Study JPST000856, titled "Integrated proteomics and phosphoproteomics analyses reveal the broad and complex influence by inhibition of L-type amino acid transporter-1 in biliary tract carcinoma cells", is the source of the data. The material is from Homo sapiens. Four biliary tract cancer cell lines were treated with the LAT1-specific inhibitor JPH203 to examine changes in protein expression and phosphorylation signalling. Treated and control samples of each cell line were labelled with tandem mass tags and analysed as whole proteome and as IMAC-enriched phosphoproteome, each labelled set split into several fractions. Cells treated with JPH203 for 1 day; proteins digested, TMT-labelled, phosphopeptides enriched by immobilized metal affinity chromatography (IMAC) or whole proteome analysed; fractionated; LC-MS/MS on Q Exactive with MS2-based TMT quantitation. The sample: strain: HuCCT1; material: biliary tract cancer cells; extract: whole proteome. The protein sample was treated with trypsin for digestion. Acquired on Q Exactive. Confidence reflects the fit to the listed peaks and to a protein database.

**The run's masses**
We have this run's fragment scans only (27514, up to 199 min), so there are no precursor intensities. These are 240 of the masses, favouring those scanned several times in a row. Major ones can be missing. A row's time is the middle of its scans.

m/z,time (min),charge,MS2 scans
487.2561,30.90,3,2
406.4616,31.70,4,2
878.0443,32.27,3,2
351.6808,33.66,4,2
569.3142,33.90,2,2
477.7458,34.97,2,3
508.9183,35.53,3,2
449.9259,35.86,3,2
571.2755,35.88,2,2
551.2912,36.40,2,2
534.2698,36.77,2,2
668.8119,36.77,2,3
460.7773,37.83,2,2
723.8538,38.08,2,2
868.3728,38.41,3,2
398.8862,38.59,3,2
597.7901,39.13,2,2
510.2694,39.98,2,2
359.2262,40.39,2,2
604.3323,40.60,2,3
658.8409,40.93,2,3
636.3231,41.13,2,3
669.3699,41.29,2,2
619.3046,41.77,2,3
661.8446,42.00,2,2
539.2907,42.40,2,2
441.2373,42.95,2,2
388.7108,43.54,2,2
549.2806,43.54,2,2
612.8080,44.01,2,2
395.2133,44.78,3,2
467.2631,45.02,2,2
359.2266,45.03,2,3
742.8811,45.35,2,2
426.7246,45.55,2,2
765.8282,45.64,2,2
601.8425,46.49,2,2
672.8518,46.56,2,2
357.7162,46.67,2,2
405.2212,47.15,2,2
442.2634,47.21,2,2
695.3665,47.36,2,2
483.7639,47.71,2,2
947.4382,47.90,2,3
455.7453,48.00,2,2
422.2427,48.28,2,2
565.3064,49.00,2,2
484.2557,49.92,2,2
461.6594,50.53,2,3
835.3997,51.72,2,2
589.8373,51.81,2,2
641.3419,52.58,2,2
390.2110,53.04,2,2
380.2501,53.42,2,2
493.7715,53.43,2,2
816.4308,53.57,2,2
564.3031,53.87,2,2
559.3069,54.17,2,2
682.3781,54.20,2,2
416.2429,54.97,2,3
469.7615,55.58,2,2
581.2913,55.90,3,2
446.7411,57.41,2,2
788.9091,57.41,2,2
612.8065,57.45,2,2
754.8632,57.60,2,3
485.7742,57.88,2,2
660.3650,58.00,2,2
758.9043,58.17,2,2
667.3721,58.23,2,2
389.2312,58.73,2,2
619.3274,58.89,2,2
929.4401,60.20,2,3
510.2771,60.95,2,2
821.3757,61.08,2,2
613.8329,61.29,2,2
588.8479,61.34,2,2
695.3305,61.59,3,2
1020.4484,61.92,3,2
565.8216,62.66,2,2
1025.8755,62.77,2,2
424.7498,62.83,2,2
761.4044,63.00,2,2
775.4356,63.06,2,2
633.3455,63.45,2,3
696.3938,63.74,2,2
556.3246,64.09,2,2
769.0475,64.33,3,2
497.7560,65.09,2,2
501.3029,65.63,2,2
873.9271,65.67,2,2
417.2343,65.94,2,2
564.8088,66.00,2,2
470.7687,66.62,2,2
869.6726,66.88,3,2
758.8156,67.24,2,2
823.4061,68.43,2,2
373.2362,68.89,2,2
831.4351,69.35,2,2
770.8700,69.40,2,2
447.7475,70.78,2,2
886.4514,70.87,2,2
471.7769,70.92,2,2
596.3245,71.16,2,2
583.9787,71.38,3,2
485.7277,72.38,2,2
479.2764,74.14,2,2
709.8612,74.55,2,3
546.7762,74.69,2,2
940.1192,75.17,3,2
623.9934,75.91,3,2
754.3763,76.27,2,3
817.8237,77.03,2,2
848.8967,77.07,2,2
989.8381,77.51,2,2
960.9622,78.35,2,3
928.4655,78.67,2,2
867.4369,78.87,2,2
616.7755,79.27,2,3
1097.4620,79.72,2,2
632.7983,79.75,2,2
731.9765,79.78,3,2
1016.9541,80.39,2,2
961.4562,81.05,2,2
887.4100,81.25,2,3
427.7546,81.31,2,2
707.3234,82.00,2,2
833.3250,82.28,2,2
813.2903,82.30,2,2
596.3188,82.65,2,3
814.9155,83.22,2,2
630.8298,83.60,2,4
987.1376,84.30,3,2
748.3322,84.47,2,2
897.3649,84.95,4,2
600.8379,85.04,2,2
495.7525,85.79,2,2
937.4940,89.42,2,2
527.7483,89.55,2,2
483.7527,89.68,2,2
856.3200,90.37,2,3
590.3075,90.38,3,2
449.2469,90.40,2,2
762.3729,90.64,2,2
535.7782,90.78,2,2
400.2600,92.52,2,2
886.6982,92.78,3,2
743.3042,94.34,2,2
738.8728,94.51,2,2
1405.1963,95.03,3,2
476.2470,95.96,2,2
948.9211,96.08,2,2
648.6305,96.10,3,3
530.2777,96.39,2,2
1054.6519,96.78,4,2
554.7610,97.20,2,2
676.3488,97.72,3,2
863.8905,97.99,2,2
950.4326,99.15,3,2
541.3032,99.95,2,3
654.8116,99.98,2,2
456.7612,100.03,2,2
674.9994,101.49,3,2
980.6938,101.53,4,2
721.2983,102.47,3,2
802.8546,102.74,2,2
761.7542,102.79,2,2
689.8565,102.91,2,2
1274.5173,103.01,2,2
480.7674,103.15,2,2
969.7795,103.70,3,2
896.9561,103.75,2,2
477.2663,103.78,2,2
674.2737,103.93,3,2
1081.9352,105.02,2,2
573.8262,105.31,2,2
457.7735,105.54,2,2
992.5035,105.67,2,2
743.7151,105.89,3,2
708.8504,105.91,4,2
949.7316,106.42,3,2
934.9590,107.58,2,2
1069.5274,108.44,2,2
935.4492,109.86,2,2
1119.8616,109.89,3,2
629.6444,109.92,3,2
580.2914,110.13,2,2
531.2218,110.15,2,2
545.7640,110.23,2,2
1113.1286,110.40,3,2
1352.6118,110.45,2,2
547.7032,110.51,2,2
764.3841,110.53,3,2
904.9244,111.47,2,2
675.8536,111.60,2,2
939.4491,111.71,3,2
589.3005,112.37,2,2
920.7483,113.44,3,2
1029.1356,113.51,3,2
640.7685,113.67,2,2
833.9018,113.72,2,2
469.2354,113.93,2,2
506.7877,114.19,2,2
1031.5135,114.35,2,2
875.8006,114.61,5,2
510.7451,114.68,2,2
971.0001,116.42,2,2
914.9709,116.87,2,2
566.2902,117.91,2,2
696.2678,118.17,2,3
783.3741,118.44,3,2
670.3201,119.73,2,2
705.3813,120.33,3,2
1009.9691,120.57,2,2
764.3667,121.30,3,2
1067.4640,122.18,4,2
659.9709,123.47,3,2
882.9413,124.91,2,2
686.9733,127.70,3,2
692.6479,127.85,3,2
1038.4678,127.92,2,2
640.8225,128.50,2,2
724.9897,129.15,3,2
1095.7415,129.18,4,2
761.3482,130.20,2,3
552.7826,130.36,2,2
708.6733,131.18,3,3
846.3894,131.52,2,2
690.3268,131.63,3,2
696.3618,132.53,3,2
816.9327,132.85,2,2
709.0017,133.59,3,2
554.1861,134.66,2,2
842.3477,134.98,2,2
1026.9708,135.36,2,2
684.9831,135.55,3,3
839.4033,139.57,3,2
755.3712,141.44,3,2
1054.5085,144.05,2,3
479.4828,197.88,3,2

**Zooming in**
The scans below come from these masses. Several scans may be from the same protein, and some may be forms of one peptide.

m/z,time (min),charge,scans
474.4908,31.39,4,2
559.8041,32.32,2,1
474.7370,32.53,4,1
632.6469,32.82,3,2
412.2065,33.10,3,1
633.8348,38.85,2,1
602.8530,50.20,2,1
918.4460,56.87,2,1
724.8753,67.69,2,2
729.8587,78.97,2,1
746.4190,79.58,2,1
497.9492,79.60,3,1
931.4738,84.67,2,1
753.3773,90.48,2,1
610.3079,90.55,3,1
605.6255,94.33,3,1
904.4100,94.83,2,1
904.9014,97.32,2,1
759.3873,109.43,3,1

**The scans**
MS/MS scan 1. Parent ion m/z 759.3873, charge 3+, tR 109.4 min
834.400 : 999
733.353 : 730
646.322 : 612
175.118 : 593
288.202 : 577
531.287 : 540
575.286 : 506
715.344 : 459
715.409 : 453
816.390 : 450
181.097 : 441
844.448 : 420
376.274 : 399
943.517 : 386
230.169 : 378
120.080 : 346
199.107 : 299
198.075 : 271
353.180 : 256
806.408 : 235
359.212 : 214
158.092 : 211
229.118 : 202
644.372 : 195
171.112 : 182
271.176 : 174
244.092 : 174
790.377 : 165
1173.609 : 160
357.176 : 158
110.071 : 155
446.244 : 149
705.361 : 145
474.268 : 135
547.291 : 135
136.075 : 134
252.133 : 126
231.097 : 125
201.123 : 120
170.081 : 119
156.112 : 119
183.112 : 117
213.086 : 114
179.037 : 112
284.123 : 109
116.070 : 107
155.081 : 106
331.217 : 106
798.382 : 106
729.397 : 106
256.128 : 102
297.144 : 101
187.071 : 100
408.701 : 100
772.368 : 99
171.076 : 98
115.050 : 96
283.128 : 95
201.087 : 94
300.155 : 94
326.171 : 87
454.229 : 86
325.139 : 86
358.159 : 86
Peptide call: (+229.16)-ESEASTPTATEVEALGGELR [99%]
Peak assignments:
int. GG 115.050
y1-NH3 158.092
int. LG 171.112
y1 175.118
int. TP-H2O 181.097
int. GE 187.071
int. TP 199.107
int. EA 201.087
int. EV-CO 201.123
int. TE-H2O 213.086
int. EV 229.118
cleaved tag 230.169
int. TE 231.097
int. GGE 244.092
y2-NH3 271.176
y2 288.202
int. TPT 300.155
a1 331.217
int. ASTP 357.176
int. EVE 358.159
b1 359.212
b2 446.244
y4 474.268
y5 531.287
a3 547.291
b3 575.286
y6 644.372
b4 646.322
a5 705.361
b5-H2O 715.344
y7 715.409
b5 733.353
a6 806.408
b6-H2O 816.390
b6 834.400
y8 844.448
y9 943.517
y11 1173.609

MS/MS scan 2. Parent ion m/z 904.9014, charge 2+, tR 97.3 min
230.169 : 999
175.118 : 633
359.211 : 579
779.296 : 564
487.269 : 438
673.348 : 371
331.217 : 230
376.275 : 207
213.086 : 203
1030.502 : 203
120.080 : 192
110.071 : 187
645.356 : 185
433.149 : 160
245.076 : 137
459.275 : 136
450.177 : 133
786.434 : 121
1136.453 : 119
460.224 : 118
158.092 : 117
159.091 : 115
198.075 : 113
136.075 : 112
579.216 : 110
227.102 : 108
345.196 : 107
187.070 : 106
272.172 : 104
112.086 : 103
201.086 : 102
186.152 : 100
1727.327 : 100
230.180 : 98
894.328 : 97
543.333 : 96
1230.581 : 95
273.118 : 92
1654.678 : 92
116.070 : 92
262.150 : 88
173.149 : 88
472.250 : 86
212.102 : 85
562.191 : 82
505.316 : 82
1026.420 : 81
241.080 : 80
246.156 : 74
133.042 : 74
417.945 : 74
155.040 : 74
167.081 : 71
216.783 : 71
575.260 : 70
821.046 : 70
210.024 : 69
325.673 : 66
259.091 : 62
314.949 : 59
Peptide call: (+229.16)-EQWIQ(+0.98)DAEEC(+57.02)DR [99%]
Peak assignments:
R-NH3 immonium 112.086
C(cam) immonium 133.042
y1-NH3 158.092
W immonium 159.091
y1 175.118
int. DA 187.070
int. AE 201.086
cleaved tag 230.169
int. EE-H2O 241.080
int. Q(+0.98)D 245.076
int. EE 259.091
y2-NH3 273.118
a1 331.217
b1 359.211
y3-NH3 433.149
y3 450.177
a2 459.275
b2 487.269
y4-NH3 562.191
y4 579.216
a3 645.356
b3 673.348
y6 779.296
b4 786.434
y7 894.328
b6 1030.502
y9 1136.453
b8 1230.581

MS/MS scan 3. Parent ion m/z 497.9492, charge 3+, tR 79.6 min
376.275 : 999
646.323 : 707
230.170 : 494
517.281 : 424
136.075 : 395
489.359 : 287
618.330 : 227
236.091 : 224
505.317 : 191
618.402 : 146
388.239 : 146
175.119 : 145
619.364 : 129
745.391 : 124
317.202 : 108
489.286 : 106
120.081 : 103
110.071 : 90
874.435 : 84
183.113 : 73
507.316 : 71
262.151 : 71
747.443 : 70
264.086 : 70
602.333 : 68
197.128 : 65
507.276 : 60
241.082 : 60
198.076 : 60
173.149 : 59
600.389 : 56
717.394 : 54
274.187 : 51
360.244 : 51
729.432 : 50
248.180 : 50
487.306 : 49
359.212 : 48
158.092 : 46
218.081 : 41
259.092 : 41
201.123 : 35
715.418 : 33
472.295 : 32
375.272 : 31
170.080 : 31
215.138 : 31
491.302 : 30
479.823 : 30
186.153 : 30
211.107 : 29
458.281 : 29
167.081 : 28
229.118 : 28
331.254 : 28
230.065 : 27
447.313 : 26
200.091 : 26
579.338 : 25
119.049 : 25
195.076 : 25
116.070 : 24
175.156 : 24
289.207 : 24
Peptide call: (+229.16)-SAEEVEEIK(+229.16) [99%]
Peak assignments:
int. EV-CO 201.123
int. EV-H2O 211.107
int. EV 229.118
cleaved tag 230.170
int. EE-H2O 241.082
int. EE 259.092
a1 289.207
b1 317.202
a2 360.244
y1 376.275
b2 388.239
a3 489.286
y2 489.359
b3 517.281
y3-H2O 600.389
a4 618.330
y3 618.402
b4 646.323
a5 717.394
y4-H2O 729.432
b5 745.391
y4 747.443
b6 874.435

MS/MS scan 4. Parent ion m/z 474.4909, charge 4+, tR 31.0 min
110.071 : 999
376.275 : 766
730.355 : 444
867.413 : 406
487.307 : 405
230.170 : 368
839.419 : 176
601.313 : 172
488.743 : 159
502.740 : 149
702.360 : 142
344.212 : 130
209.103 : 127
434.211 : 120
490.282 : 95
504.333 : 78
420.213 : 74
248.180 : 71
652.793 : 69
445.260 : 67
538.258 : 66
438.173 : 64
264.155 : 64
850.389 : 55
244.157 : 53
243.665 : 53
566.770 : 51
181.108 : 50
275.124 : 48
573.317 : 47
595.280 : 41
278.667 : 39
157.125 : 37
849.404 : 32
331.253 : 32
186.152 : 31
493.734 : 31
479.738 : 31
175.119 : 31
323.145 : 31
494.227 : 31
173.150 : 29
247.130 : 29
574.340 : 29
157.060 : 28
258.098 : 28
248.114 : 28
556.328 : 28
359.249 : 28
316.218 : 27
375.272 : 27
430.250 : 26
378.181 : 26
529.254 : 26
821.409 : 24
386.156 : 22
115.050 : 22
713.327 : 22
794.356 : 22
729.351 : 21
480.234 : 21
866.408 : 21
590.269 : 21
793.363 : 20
Peptide call: (+229.16)-NEQEHHAGGDSQK(+229.16) [99%]
Peak assignments:
H immonium 110.071
int. GG 115.050
int. HA-CO 181.108
int. HA 209.103
cleaved tag 230.170
y2-NH3^2+ 244.157
int. HH-CO 247.130
int. HH 275.124
a1 316.218
int. HAGG 323.145
b1 344.212
y1-NH3 359.249
y1 376.275
b8^3+ 378.181
b5^2+ 434.211
a2 445.260
y2-NH3 487.307
b6-H2O^2+ 493.734
b6-NH3^2+ 494.227
b6^2+ 502.740
y2 504.333
b7-H2O^2+ 529.254
b7^2+ 538.258
b8^2+ 566.770
a3 573.317
y3-NH3 574.340
b9^2+ 595.280
b3 601.313
b10^2+ 652.793
a4 702.360
b4-NH3 713.327
b4 730.355
a5 839.419
b5-H2O 849.404
b5-NH3 850.389
b5 867.413

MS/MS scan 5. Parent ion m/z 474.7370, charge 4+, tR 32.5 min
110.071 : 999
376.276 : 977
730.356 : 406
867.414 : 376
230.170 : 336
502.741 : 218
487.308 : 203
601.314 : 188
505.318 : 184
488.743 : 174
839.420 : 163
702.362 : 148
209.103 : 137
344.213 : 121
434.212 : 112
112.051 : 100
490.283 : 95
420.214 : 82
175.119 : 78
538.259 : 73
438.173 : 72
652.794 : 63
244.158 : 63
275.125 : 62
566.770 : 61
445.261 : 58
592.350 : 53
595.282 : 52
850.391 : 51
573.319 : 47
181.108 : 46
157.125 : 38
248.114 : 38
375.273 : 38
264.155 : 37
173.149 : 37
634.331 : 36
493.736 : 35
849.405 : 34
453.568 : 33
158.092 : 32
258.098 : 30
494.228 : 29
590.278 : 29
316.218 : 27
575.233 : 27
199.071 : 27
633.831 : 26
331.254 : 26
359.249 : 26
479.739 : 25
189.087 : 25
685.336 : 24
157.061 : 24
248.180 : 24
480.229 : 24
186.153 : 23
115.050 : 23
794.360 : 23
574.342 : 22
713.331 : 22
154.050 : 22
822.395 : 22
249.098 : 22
Relative to scan 4, the neutral mass is about 0.98 Da heavier. Shared peaks include scan 4's b5, b5^2+, b6^2+, b7^2+, b8^2+, b9^2+, b10^2+ and y1. Shifted by that mass: scan 4's y2 to 505.318.
Peptide call: (+229.16)-NEQEHHAGGDSQ(+0.98)K(+229.16) [99%]
Peak assignments:
H immonium 110.071
int. GG 115.050
int. HA-CO 181.108
int. HA 209.103
cleaved tag 230.170
int. HH 275.125
a1 316.218
b1 344.213
y1-NH3 359.249
y1 376.276
b5^2+ 434.212
a2 445.261
y2-H2O 487.308
b6-H2O^2+ 493.736
b6-NH3^2+ 494.228
b6^2+ 502.741
y2 505.318
b7^2+ 538.259
b8^2+ 566.770
a3 573.319
y3-H2O 574.342
y3 592.350
b9^2+ 595.282
b3 601.314
b10^2+ 652.794
a4 702.362
b4-NH3 713.331
b4 730.356
a5 839.420
b5-H2O 849.405
b5-NH3 850.391
b5 867.414

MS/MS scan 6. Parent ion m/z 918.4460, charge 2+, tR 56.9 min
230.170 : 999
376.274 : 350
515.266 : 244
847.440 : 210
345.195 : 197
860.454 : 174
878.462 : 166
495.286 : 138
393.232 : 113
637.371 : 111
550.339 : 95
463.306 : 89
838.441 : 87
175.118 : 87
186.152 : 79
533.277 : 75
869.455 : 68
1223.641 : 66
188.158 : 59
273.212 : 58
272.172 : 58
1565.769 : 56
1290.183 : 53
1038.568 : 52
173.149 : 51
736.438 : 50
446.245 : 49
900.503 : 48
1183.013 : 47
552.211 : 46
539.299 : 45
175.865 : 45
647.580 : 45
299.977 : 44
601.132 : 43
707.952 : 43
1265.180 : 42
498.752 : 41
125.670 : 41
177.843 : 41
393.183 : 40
Peptide call: (+229.16)-DTSPS(+79.97)SGSAVSSSK(+229.16) isolated at M+1 [65%]; (+229.16)-DTS(+79.97)PSSGSAVSSSK(+229.16) isolated at M+1 [25%]; (+229.16)-DTSPSS(+79.97)GSAVSSSK(+229.16) isolated at M+1 [5%]
These differ only in where the modification sits.
Peak assignments (first sequence):
cleaved tag 230.170
b1 345.195
y1 376.274
b2 446.245
y2 463.306
b3-H2O 515.266
b3 533.277
y3 550.339
y4 637.371
y5 736.438
y9 1038.568

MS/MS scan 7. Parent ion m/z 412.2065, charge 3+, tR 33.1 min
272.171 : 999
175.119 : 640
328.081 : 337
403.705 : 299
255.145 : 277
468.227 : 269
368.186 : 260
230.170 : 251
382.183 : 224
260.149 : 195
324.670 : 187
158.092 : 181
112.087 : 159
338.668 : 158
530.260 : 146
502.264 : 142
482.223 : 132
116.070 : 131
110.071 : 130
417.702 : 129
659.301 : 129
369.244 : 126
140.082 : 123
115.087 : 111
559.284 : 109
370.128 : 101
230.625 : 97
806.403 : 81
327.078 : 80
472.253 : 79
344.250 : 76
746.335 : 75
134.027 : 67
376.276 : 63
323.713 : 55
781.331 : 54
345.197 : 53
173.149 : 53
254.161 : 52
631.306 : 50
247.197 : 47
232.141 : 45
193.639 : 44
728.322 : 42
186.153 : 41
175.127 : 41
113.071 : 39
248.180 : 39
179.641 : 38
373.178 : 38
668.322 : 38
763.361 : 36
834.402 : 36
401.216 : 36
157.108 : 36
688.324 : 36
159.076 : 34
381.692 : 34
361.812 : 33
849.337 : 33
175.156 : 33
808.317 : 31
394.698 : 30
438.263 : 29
Peptide call: no reliable match

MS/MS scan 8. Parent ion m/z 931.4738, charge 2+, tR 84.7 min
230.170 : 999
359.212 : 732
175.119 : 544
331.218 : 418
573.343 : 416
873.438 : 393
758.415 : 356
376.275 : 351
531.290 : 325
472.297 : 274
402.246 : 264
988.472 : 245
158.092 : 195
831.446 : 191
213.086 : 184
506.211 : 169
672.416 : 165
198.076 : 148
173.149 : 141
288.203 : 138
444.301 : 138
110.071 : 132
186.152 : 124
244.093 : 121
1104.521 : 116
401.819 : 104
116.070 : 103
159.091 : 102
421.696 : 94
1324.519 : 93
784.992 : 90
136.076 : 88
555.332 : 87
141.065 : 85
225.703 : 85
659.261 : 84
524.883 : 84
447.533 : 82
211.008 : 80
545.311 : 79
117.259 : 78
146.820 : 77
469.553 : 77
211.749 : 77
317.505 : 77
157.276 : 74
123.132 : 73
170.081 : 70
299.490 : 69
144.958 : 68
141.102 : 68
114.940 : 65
Peptide call: (+229.16)-ELTVSN(+0.98)N(+0.98)DINEAGVR [95%]
Peak assignments:
y1-NH3 158.092
y1 175.119
cleaved tag 230.170
int. NE 244.093
a1 331.218
b1 359.212
y4 402.246
a2 444.301
b2 472.297
y5 531.290
b3-H2O 555.332
b3 573.343
b4 672.416
y7 758.415
y8 873.438
y9 988.472
b8 1104.521

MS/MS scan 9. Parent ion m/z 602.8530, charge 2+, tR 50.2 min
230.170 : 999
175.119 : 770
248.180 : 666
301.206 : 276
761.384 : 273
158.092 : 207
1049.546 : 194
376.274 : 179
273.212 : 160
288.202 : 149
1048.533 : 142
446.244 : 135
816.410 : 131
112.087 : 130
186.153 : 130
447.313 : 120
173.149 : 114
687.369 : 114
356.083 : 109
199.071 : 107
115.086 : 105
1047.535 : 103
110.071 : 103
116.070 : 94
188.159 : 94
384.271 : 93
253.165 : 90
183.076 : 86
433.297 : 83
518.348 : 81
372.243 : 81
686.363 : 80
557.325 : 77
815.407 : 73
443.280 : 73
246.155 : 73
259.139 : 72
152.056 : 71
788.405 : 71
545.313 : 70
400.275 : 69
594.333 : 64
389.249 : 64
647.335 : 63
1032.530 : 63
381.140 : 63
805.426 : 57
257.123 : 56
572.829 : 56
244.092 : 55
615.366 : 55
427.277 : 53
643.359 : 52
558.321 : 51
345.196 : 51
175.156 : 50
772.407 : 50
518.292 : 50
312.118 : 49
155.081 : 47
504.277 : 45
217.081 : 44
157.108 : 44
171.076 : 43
Peptide call: (+229.16)-AVNEQ(+0.98)GK(+229.16) [65%]
Peak assignments:
cleaved tag 230.170
a1 273.212
b1 301.206
y1 376.274
b2 400.275
y2 433.297
y3-NH3 545.313
parent-NH3^2+ 594.333
a4 615.366
b4 643.359
b5 772.407
y5-NH3 788.405
y5 805.426

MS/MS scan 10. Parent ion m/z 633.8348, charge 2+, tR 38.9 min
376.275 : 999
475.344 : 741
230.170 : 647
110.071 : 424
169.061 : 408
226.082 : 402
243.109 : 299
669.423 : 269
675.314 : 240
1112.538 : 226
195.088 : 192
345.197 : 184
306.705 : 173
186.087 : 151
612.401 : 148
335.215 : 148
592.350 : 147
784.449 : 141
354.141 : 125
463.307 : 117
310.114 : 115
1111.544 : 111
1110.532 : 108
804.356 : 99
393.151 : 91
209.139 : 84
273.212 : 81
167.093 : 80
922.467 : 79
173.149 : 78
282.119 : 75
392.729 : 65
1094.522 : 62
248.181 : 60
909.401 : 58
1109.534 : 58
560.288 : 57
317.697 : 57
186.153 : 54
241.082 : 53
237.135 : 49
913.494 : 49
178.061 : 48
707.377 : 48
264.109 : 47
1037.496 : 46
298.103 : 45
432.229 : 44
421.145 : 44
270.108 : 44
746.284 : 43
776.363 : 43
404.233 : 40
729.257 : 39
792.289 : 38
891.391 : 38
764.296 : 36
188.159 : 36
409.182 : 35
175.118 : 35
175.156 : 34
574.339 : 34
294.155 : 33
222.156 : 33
Peptide call: (+229.16)-DSQDESK(+229.16) [99%]
Peak assignments:
cleaved tag 230.170
b1 345.197
y1 376.275
a2 404.233
b2 432.229
y2 463.307
b3 560.288
y3-H2O 574.339
y3 592.350
b4 675.314
y4 707.377
a5 776.363
b5 804.356
b6 891.391
y6 922.467

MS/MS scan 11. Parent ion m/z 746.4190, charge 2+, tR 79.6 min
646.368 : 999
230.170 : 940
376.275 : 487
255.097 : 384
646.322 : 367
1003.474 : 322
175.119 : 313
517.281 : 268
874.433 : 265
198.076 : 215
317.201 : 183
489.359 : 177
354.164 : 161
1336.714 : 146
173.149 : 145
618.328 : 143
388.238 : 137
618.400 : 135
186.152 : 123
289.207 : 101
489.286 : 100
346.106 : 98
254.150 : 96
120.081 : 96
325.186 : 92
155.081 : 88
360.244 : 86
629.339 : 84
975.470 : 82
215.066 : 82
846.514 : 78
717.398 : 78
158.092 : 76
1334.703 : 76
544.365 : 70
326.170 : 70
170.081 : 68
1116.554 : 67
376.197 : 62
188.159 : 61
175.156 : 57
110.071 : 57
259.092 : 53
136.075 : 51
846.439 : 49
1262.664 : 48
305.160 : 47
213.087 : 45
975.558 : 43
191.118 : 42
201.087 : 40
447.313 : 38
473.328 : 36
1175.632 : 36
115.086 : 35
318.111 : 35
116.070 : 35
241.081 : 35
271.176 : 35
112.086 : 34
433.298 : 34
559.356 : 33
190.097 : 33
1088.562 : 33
The same neutral mass as scan 3, at another charge and at about the same time. Recurring here: that scan's b1, b2, b3, b4, b6, y1, y2 and y3.
Peptide call: (+229.16)-SAEEVEEIK(+229.16) [99%]
Peak assignments:
cleaved tag 230.170
a1 289.207
b1 317.201
a2 360.244
y1 376.275
b2 388.238
a3 489.286
y2 489.359
b3 517.281
a4 618.328
y3 618.400
b4 646.322
a6 846.439
y5 846.514
b6 874.433
y6 975.558
b7 1003.474
a8 1088.562
b8 1116.554
y8 1175.632

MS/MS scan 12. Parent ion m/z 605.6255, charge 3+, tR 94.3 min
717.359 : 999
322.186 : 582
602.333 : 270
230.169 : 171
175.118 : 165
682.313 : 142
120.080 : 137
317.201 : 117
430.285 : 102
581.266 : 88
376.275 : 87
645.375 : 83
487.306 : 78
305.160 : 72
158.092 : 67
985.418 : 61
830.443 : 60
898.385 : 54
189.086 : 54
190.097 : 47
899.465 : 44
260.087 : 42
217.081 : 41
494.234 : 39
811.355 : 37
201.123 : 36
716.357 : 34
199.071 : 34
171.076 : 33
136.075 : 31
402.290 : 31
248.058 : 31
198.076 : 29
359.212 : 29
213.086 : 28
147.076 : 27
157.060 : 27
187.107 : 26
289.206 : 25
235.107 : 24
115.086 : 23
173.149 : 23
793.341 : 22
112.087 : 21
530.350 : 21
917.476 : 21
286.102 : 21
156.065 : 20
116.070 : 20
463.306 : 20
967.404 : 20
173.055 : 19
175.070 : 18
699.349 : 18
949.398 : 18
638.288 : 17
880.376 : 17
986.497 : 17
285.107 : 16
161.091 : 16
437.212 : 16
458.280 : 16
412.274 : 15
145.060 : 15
Peptide call: (+229.16)-SLGDDISSETSGDFR [99%]
Peak assignments:
R-NH3 immonium 112.087
F immonium 120.080
int. SG 145.060
int. SS-CO 147.076
int. SS-H2O 157.060
y1-NH3 158.092
int. TS-CO 161.091
int. TS-H2O 171.076
int. GD 173.055
int. SS 175.070
y1 175.118
int. TS 189.086
int. SE-H2O 199.071
int. IS 201.123
int. SE 217.081
cleaved tag 230.169
int. SGD 260.087
a1 289.206
y2-NH3 305.160
b1 317.201
y2 322.186
a2 402.290
b2-H2O 412.274
b2 430.285
y3 437.212
b3 487.306
y4 494.234
y5 581.266
b4 602.333
y6 682.313
b5-H2O 699.349
b5 717.359
y7-H2O 793.341
y7 811.355
b6 830.443
y8-H2O 880.376
y8 898.385
b7-H2O 899.465
b7 917.476
y9-H2O 967.404
y9 985.418
b8-H2O 986.497

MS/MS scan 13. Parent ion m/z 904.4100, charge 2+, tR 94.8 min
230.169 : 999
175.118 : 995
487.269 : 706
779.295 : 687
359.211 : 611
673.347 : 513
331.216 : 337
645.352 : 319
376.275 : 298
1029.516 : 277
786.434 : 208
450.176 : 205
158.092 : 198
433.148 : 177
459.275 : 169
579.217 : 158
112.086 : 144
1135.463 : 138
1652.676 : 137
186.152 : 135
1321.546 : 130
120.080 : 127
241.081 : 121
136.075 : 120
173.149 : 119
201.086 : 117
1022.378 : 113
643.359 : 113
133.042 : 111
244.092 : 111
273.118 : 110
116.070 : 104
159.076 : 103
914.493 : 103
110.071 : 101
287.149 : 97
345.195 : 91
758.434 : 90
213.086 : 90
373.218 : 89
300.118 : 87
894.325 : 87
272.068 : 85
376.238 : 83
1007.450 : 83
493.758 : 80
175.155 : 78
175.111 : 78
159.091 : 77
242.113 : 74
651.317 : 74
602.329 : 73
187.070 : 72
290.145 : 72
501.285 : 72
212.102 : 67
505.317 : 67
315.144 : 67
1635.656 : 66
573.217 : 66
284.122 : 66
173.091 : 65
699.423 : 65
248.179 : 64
Compared with scan 2, the neutral mass is about 0.98 Da lighter. Shared peaks include that scan's b2, b3, b4, y1, y3, y4, y6 and y7. Moved by the same mass: that scan's b6 to 1029.516, y9 to 1135.463.
Peptide call: (+229.16)-EQWIQDAEEC(+57.02)DR [99%]
Peak assignments:
R-NH3 immonium 112.086
C(cam) immonium 133.042
y1-NH3 158.092
int. DA-CO 159.076
W immonium 159.091
int. AE-CO 173.091
y1 175.118
int. DA 187.070
int. AE 201.086
cleaved tag 230.169
int. QD 244.092
y2-NH3 273.118
int. QW-CO 287.149
y2 290.145
int. QW 315.144
a1 331.216
b1 359.211
y3-NH3 433.148
y3 450.176
a2 459.275
b2 487.269
y4 579.217
a3 645.352
b3 673.347
a4 758.434
y6 779.295
b4 786.434
y7 894.325
b5 914.493
y8 1022.378
b6 1029.516
y9 1135.463
y10 1321.546

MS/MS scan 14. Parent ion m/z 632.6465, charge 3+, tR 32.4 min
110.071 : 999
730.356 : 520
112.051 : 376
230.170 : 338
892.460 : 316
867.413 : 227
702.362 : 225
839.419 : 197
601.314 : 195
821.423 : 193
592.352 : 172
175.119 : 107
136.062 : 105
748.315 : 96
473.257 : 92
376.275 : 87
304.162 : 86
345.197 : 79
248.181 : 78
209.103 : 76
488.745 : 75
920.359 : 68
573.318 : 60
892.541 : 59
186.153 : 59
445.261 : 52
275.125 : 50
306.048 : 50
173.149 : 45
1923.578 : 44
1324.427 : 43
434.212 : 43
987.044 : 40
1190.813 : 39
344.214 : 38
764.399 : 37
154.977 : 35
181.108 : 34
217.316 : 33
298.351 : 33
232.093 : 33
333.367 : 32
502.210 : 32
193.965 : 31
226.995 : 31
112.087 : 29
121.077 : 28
Same neutral mass as scan 5, in a different charge state and at about the same time. Recurring here: scan 5's b1, b3, b4, b5, b5^2+, y1 and y3.
Peptide call: (+229.16)-NEQEHHAGGDSQ(+0.98)K(+229.16) [95%]
Peak assignments:
H immonium 110.071
int. HA-CO 181.108
int. HA 209.103
cleaved tag 230.170
int. HH 275.125
b1 344.214
y1 376.275
b5^2+ 434.212
a2 445.261
b2 473.257
a3 573.318
y3 592.352
b3 601.314
a4 702.362
b4 730.356
y5 764.399
y6 821.423
a5 839.419
b5 867.413
y7 892.460

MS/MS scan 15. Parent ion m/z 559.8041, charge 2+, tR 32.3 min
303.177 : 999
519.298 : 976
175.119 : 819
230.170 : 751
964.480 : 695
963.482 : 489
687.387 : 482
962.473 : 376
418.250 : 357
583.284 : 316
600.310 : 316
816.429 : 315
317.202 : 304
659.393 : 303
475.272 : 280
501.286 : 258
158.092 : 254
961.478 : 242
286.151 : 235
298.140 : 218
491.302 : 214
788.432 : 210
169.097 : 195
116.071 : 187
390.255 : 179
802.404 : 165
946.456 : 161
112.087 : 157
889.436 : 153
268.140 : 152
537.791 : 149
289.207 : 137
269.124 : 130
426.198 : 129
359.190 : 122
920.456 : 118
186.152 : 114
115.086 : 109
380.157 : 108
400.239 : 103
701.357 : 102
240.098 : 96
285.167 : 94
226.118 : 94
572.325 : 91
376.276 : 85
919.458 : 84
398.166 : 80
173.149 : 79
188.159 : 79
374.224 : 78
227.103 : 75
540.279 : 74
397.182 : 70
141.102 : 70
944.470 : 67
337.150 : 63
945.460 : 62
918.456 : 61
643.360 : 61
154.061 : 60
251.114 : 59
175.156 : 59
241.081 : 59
Peptide call: (+229.16)-STTPAEQR [99%]
Peak assignments:
R-NH3 immonium 112.087
int. PA-CO 141.102
y1-NH3 158.092
int. PA 169.097
y1 175.119
cleaved tag 230.170
y2-H2O 285.167
y2-NH3 286.151
a1 289.207
int. PAE 298.140
y2 303.177
b1 317.202
a2 390.255
b2-H2O 400.239
b2 418.250
int. PAEQ 426.198
a3 491.302
b3-H2O 501.286
b3 519.298
y5-NH3 583.284
y5 600.310
a5 659.393
b5 687.387
y6 701.357
a6 788.432
y7 802.404
b6 816.429

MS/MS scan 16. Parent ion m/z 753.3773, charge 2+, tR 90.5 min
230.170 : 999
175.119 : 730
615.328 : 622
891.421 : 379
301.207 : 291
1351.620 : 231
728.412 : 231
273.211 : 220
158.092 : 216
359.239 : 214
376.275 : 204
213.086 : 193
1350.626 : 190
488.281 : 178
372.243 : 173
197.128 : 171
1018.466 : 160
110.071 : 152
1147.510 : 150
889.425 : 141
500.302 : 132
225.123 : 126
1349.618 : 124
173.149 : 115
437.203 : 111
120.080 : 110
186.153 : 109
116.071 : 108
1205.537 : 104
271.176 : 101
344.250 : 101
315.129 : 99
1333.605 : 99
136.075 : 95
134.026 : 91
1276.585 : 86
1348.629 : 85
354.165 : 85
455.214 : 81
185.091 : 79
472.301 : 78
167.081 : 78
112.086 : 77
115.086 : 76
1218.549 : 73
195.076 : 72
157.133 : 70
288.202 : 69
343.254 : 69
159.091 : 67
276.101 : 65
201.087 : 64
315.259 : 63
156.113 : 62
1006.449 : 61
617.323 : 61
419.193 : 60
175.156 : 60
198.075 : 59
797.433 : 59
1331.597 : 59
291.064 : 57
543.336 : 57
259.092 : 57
Peptide call: no peptide assigned

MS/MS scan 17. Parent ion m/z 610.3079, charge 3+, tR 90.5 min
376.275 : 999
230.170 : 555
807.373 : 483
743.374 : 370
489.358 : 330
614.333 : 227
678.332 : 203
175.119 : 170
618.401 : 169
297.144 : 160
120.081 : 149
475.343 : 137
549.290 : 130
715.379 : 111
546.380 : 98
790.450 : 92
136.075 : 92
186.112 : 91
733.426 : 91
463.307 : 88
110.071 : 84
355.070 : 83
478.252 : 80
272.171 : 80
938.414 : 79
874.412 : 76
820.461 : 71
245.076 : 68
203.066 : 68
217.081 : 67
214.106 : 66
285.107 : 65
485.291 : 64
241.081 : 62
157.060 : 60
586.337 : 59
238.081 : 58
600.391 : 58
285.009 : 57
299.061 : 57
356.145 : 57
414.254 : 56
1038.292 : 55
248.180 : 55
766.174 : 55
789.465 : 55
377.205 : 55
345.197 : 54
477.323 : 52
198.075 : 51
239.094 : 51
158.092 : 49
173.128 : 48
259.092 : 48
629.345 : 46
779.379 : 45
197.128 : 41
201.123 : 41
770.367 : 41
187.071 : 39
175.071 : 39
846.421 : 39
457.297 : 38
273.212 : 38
Peptide call: (+229.16)-M(+15.99)TAEEMASDELK(+229.16) [99%]
Peak assignments:
cleaved tag 230.170
y1 376.275
b1 377.205
b2-CH4SO 414.254
b2 478.252
b3-CH4SO 485.291
y2 489.358
b3 549.290
y3-H2O 600.391
b4-CH4SO 614.333
y3 618.401
b4 678.332
y4 733.426
b5-CH4SO 743.374
a5 779.379
b5 807.373
y5 820.461
b6-CH4SO 874.412
b6 938.414

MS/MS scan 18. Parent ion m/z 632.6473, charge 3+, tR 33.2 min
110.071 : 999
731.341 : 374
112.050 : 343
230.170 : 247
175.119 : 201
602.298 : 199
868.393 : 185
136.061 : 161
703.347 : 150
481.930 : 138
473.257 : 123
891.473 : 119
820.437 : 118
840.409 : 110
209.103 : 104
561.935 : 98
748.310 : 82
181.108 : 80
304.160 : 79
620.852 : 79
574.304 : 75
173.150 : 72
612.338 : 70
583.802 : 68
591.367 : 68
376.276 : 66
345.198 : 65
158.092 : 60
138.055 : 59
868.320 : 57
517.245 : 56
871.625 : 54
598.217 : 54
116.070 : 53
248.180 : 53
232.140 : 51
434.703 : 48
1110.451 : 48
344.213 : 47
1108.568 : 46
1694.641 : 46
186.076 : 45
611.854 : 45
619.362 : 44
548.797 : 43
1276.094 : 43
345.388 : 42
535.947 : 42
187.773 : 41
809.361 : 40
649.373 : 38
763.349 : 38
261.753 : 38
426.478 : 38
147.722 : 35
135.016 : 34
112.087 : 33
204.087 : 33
The same precursor as scan 14. A modification may sit on another residue here, which would move the fragments between the two sites. Shared peaks include scan 14's b1, b2 and y1.
Peptide call: (+229.16)-NEQ(+0.98)EHHAGGDSQK(+229.16) [98%]
Peak assignments:
H immonium 110.071
int. HA-CO 181.108
int. HA 209.103
cleaved tag 230.170
b1 344.213
y1 376.276
b5^2+ 434.703
b2 473.257
a3 574.304
y3 591.367
b3 602.298
a4 703.347
b4 731.341
y6 820.437
a5 840.409
b5 868.393
y7 891.473

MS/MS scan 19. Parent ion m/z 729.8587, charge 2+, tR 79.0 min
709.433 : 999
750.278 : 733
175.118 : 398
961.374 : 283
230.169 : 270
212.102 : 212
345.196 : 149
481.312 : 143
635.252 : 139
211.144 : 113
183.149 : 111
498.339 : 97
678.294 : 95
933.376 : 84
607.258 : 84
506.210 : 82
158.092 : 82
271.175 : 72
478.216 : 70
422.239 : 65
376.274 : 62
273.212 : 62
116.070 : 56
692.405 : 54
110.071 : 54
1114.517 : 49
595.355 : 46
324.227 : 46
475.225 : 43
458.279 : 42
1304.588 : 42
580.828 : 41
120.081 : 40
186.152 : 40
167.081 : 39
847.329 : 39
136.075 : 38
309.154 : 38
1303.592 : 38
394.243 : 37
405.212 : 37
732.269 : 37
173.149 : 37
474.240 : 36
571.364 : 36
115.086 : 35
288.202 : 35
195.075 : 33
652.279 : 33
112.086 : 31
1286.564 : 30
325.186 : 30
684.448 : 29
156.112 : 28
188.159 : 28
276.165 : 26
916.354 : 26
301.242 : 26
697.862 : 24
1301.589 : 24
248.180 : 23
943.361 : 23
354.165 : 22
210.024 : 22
Peptide call: unidentified

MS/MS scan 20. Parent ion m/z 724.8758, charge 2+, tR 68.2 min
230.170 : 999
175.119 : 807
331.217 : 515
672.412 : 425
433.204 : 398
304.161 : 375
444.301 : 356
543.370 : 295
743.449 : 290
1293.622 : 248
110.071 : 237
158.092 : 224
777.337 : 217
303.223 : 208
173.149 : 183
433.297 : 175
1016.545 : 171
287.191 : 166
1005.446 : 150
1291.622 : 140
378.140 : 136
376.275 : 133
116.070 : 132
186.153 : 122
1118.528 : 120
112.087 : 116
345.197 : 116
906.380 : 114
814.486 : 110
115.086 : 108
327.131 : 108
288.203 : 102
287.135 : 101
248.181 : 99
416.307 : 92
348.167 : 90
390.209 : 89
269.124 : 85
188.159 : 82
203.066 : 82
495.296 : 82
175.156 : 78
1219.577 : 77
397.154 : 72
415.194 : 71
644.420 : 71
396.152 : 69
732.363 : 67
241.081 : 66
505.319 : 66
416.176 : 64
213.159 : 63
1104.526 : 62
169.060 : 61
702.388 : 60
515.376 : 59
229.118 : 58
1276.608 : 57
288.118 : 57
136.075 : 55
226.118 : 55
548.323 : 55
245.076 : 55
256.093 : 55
Peptide call: (+229.16)-TIVEAASDEER [99%]
Peak assignments:
R-NH3 immonium 112.087
y1-NH3 158.092
y1 175.119
int. SD 203.066
int. IV 213.159
int. VE 229.118
cleaved tag 230.170
int. DE 245.076
y2-NH3 287.135
a1 303.223
y2 304.161
b1 331.217
y3-H2O 415.194
y3-NH3 416.176
a2 416.307
y3 433.204
b2 444.301
a3 515.376
b3 543.370
a4 644.420
b4 672.412
b5 743.449
y7 777.337
b6 814.486
y8 906.380
y9 1005.446
b8 1016.545
y10 1118.528

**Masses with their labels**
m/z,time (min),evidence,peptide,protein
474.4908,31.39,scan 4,(+229.16)-NEQEHHAGGDSQK(+229.16),GALNT7
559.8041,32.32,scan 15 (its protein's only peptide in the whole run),(+229.16)-STTPAEQR,CD46 (or a close relative) (rests on one peptide)
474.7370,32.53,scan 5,(+229.16)-NEQEHHAGGDSQ(+0.98)K(+229.16),GALNT7
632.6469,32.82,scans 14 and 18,(+229.16)-NEQ(+0.98)EHHAGGDSQK(+229.16),GALNT7
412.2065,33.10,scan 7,unassigned,-
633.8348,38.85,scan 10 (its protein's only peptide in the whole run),(+229.16)-DSQDESK(+229.16),C1orf226 (rests on one peptide)
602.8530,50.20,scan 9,(+229.16)-AVNEQ(+0.98)GK(+229.16) (uncertain),"PTGES2, if the peptide is right"
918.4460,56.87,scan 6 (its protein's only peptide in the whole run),(+229.16)-DTSPS(+79.97)SGSAVSSSK(+229.16) isolated at M+1 (site uncertain),PPHLN1 (rests on one peptide)
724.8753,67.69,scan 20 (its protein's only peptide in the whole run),(+229.16)-TIVEAASDEER,HPF1 (rests on one peptide)
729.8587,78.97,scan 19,unassigned,-
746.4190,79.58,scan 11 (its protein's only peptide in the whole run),(+229.16)-SAEEVEEIK(+229.16),PPIL4 (rests on one peptide)
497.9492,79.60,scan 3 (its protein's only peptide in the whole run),(+229.16)-SAEEVEEIK(+229.16),PPIL4 (rests on one peptide)
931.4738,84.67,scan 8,(+229.16)-ELTVSN(+0.98)N(+0.98)DINEAGVR,RNH1
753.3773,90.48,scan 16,unassigned,-
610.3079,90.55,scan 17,(+229.16)-M(+15.99)TAEEMASDELK(+229.16),TCEA1
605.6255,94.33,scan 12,(+229.16)-SLGDDISSETSGDFR,ANXA3
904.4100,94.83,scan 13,(+229.16)-EQWIQDAEEC(+57.02)DR,PRPF6
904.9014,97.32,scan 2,(+229.16)-EQWIQ(+0.98)DAEEC(+57.02)DR,PRPF6
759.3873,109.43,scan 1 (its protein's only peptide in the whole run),(+229.16)-ESEASTPTATEVEALGGELR,FRMD5 (rests on one peptide)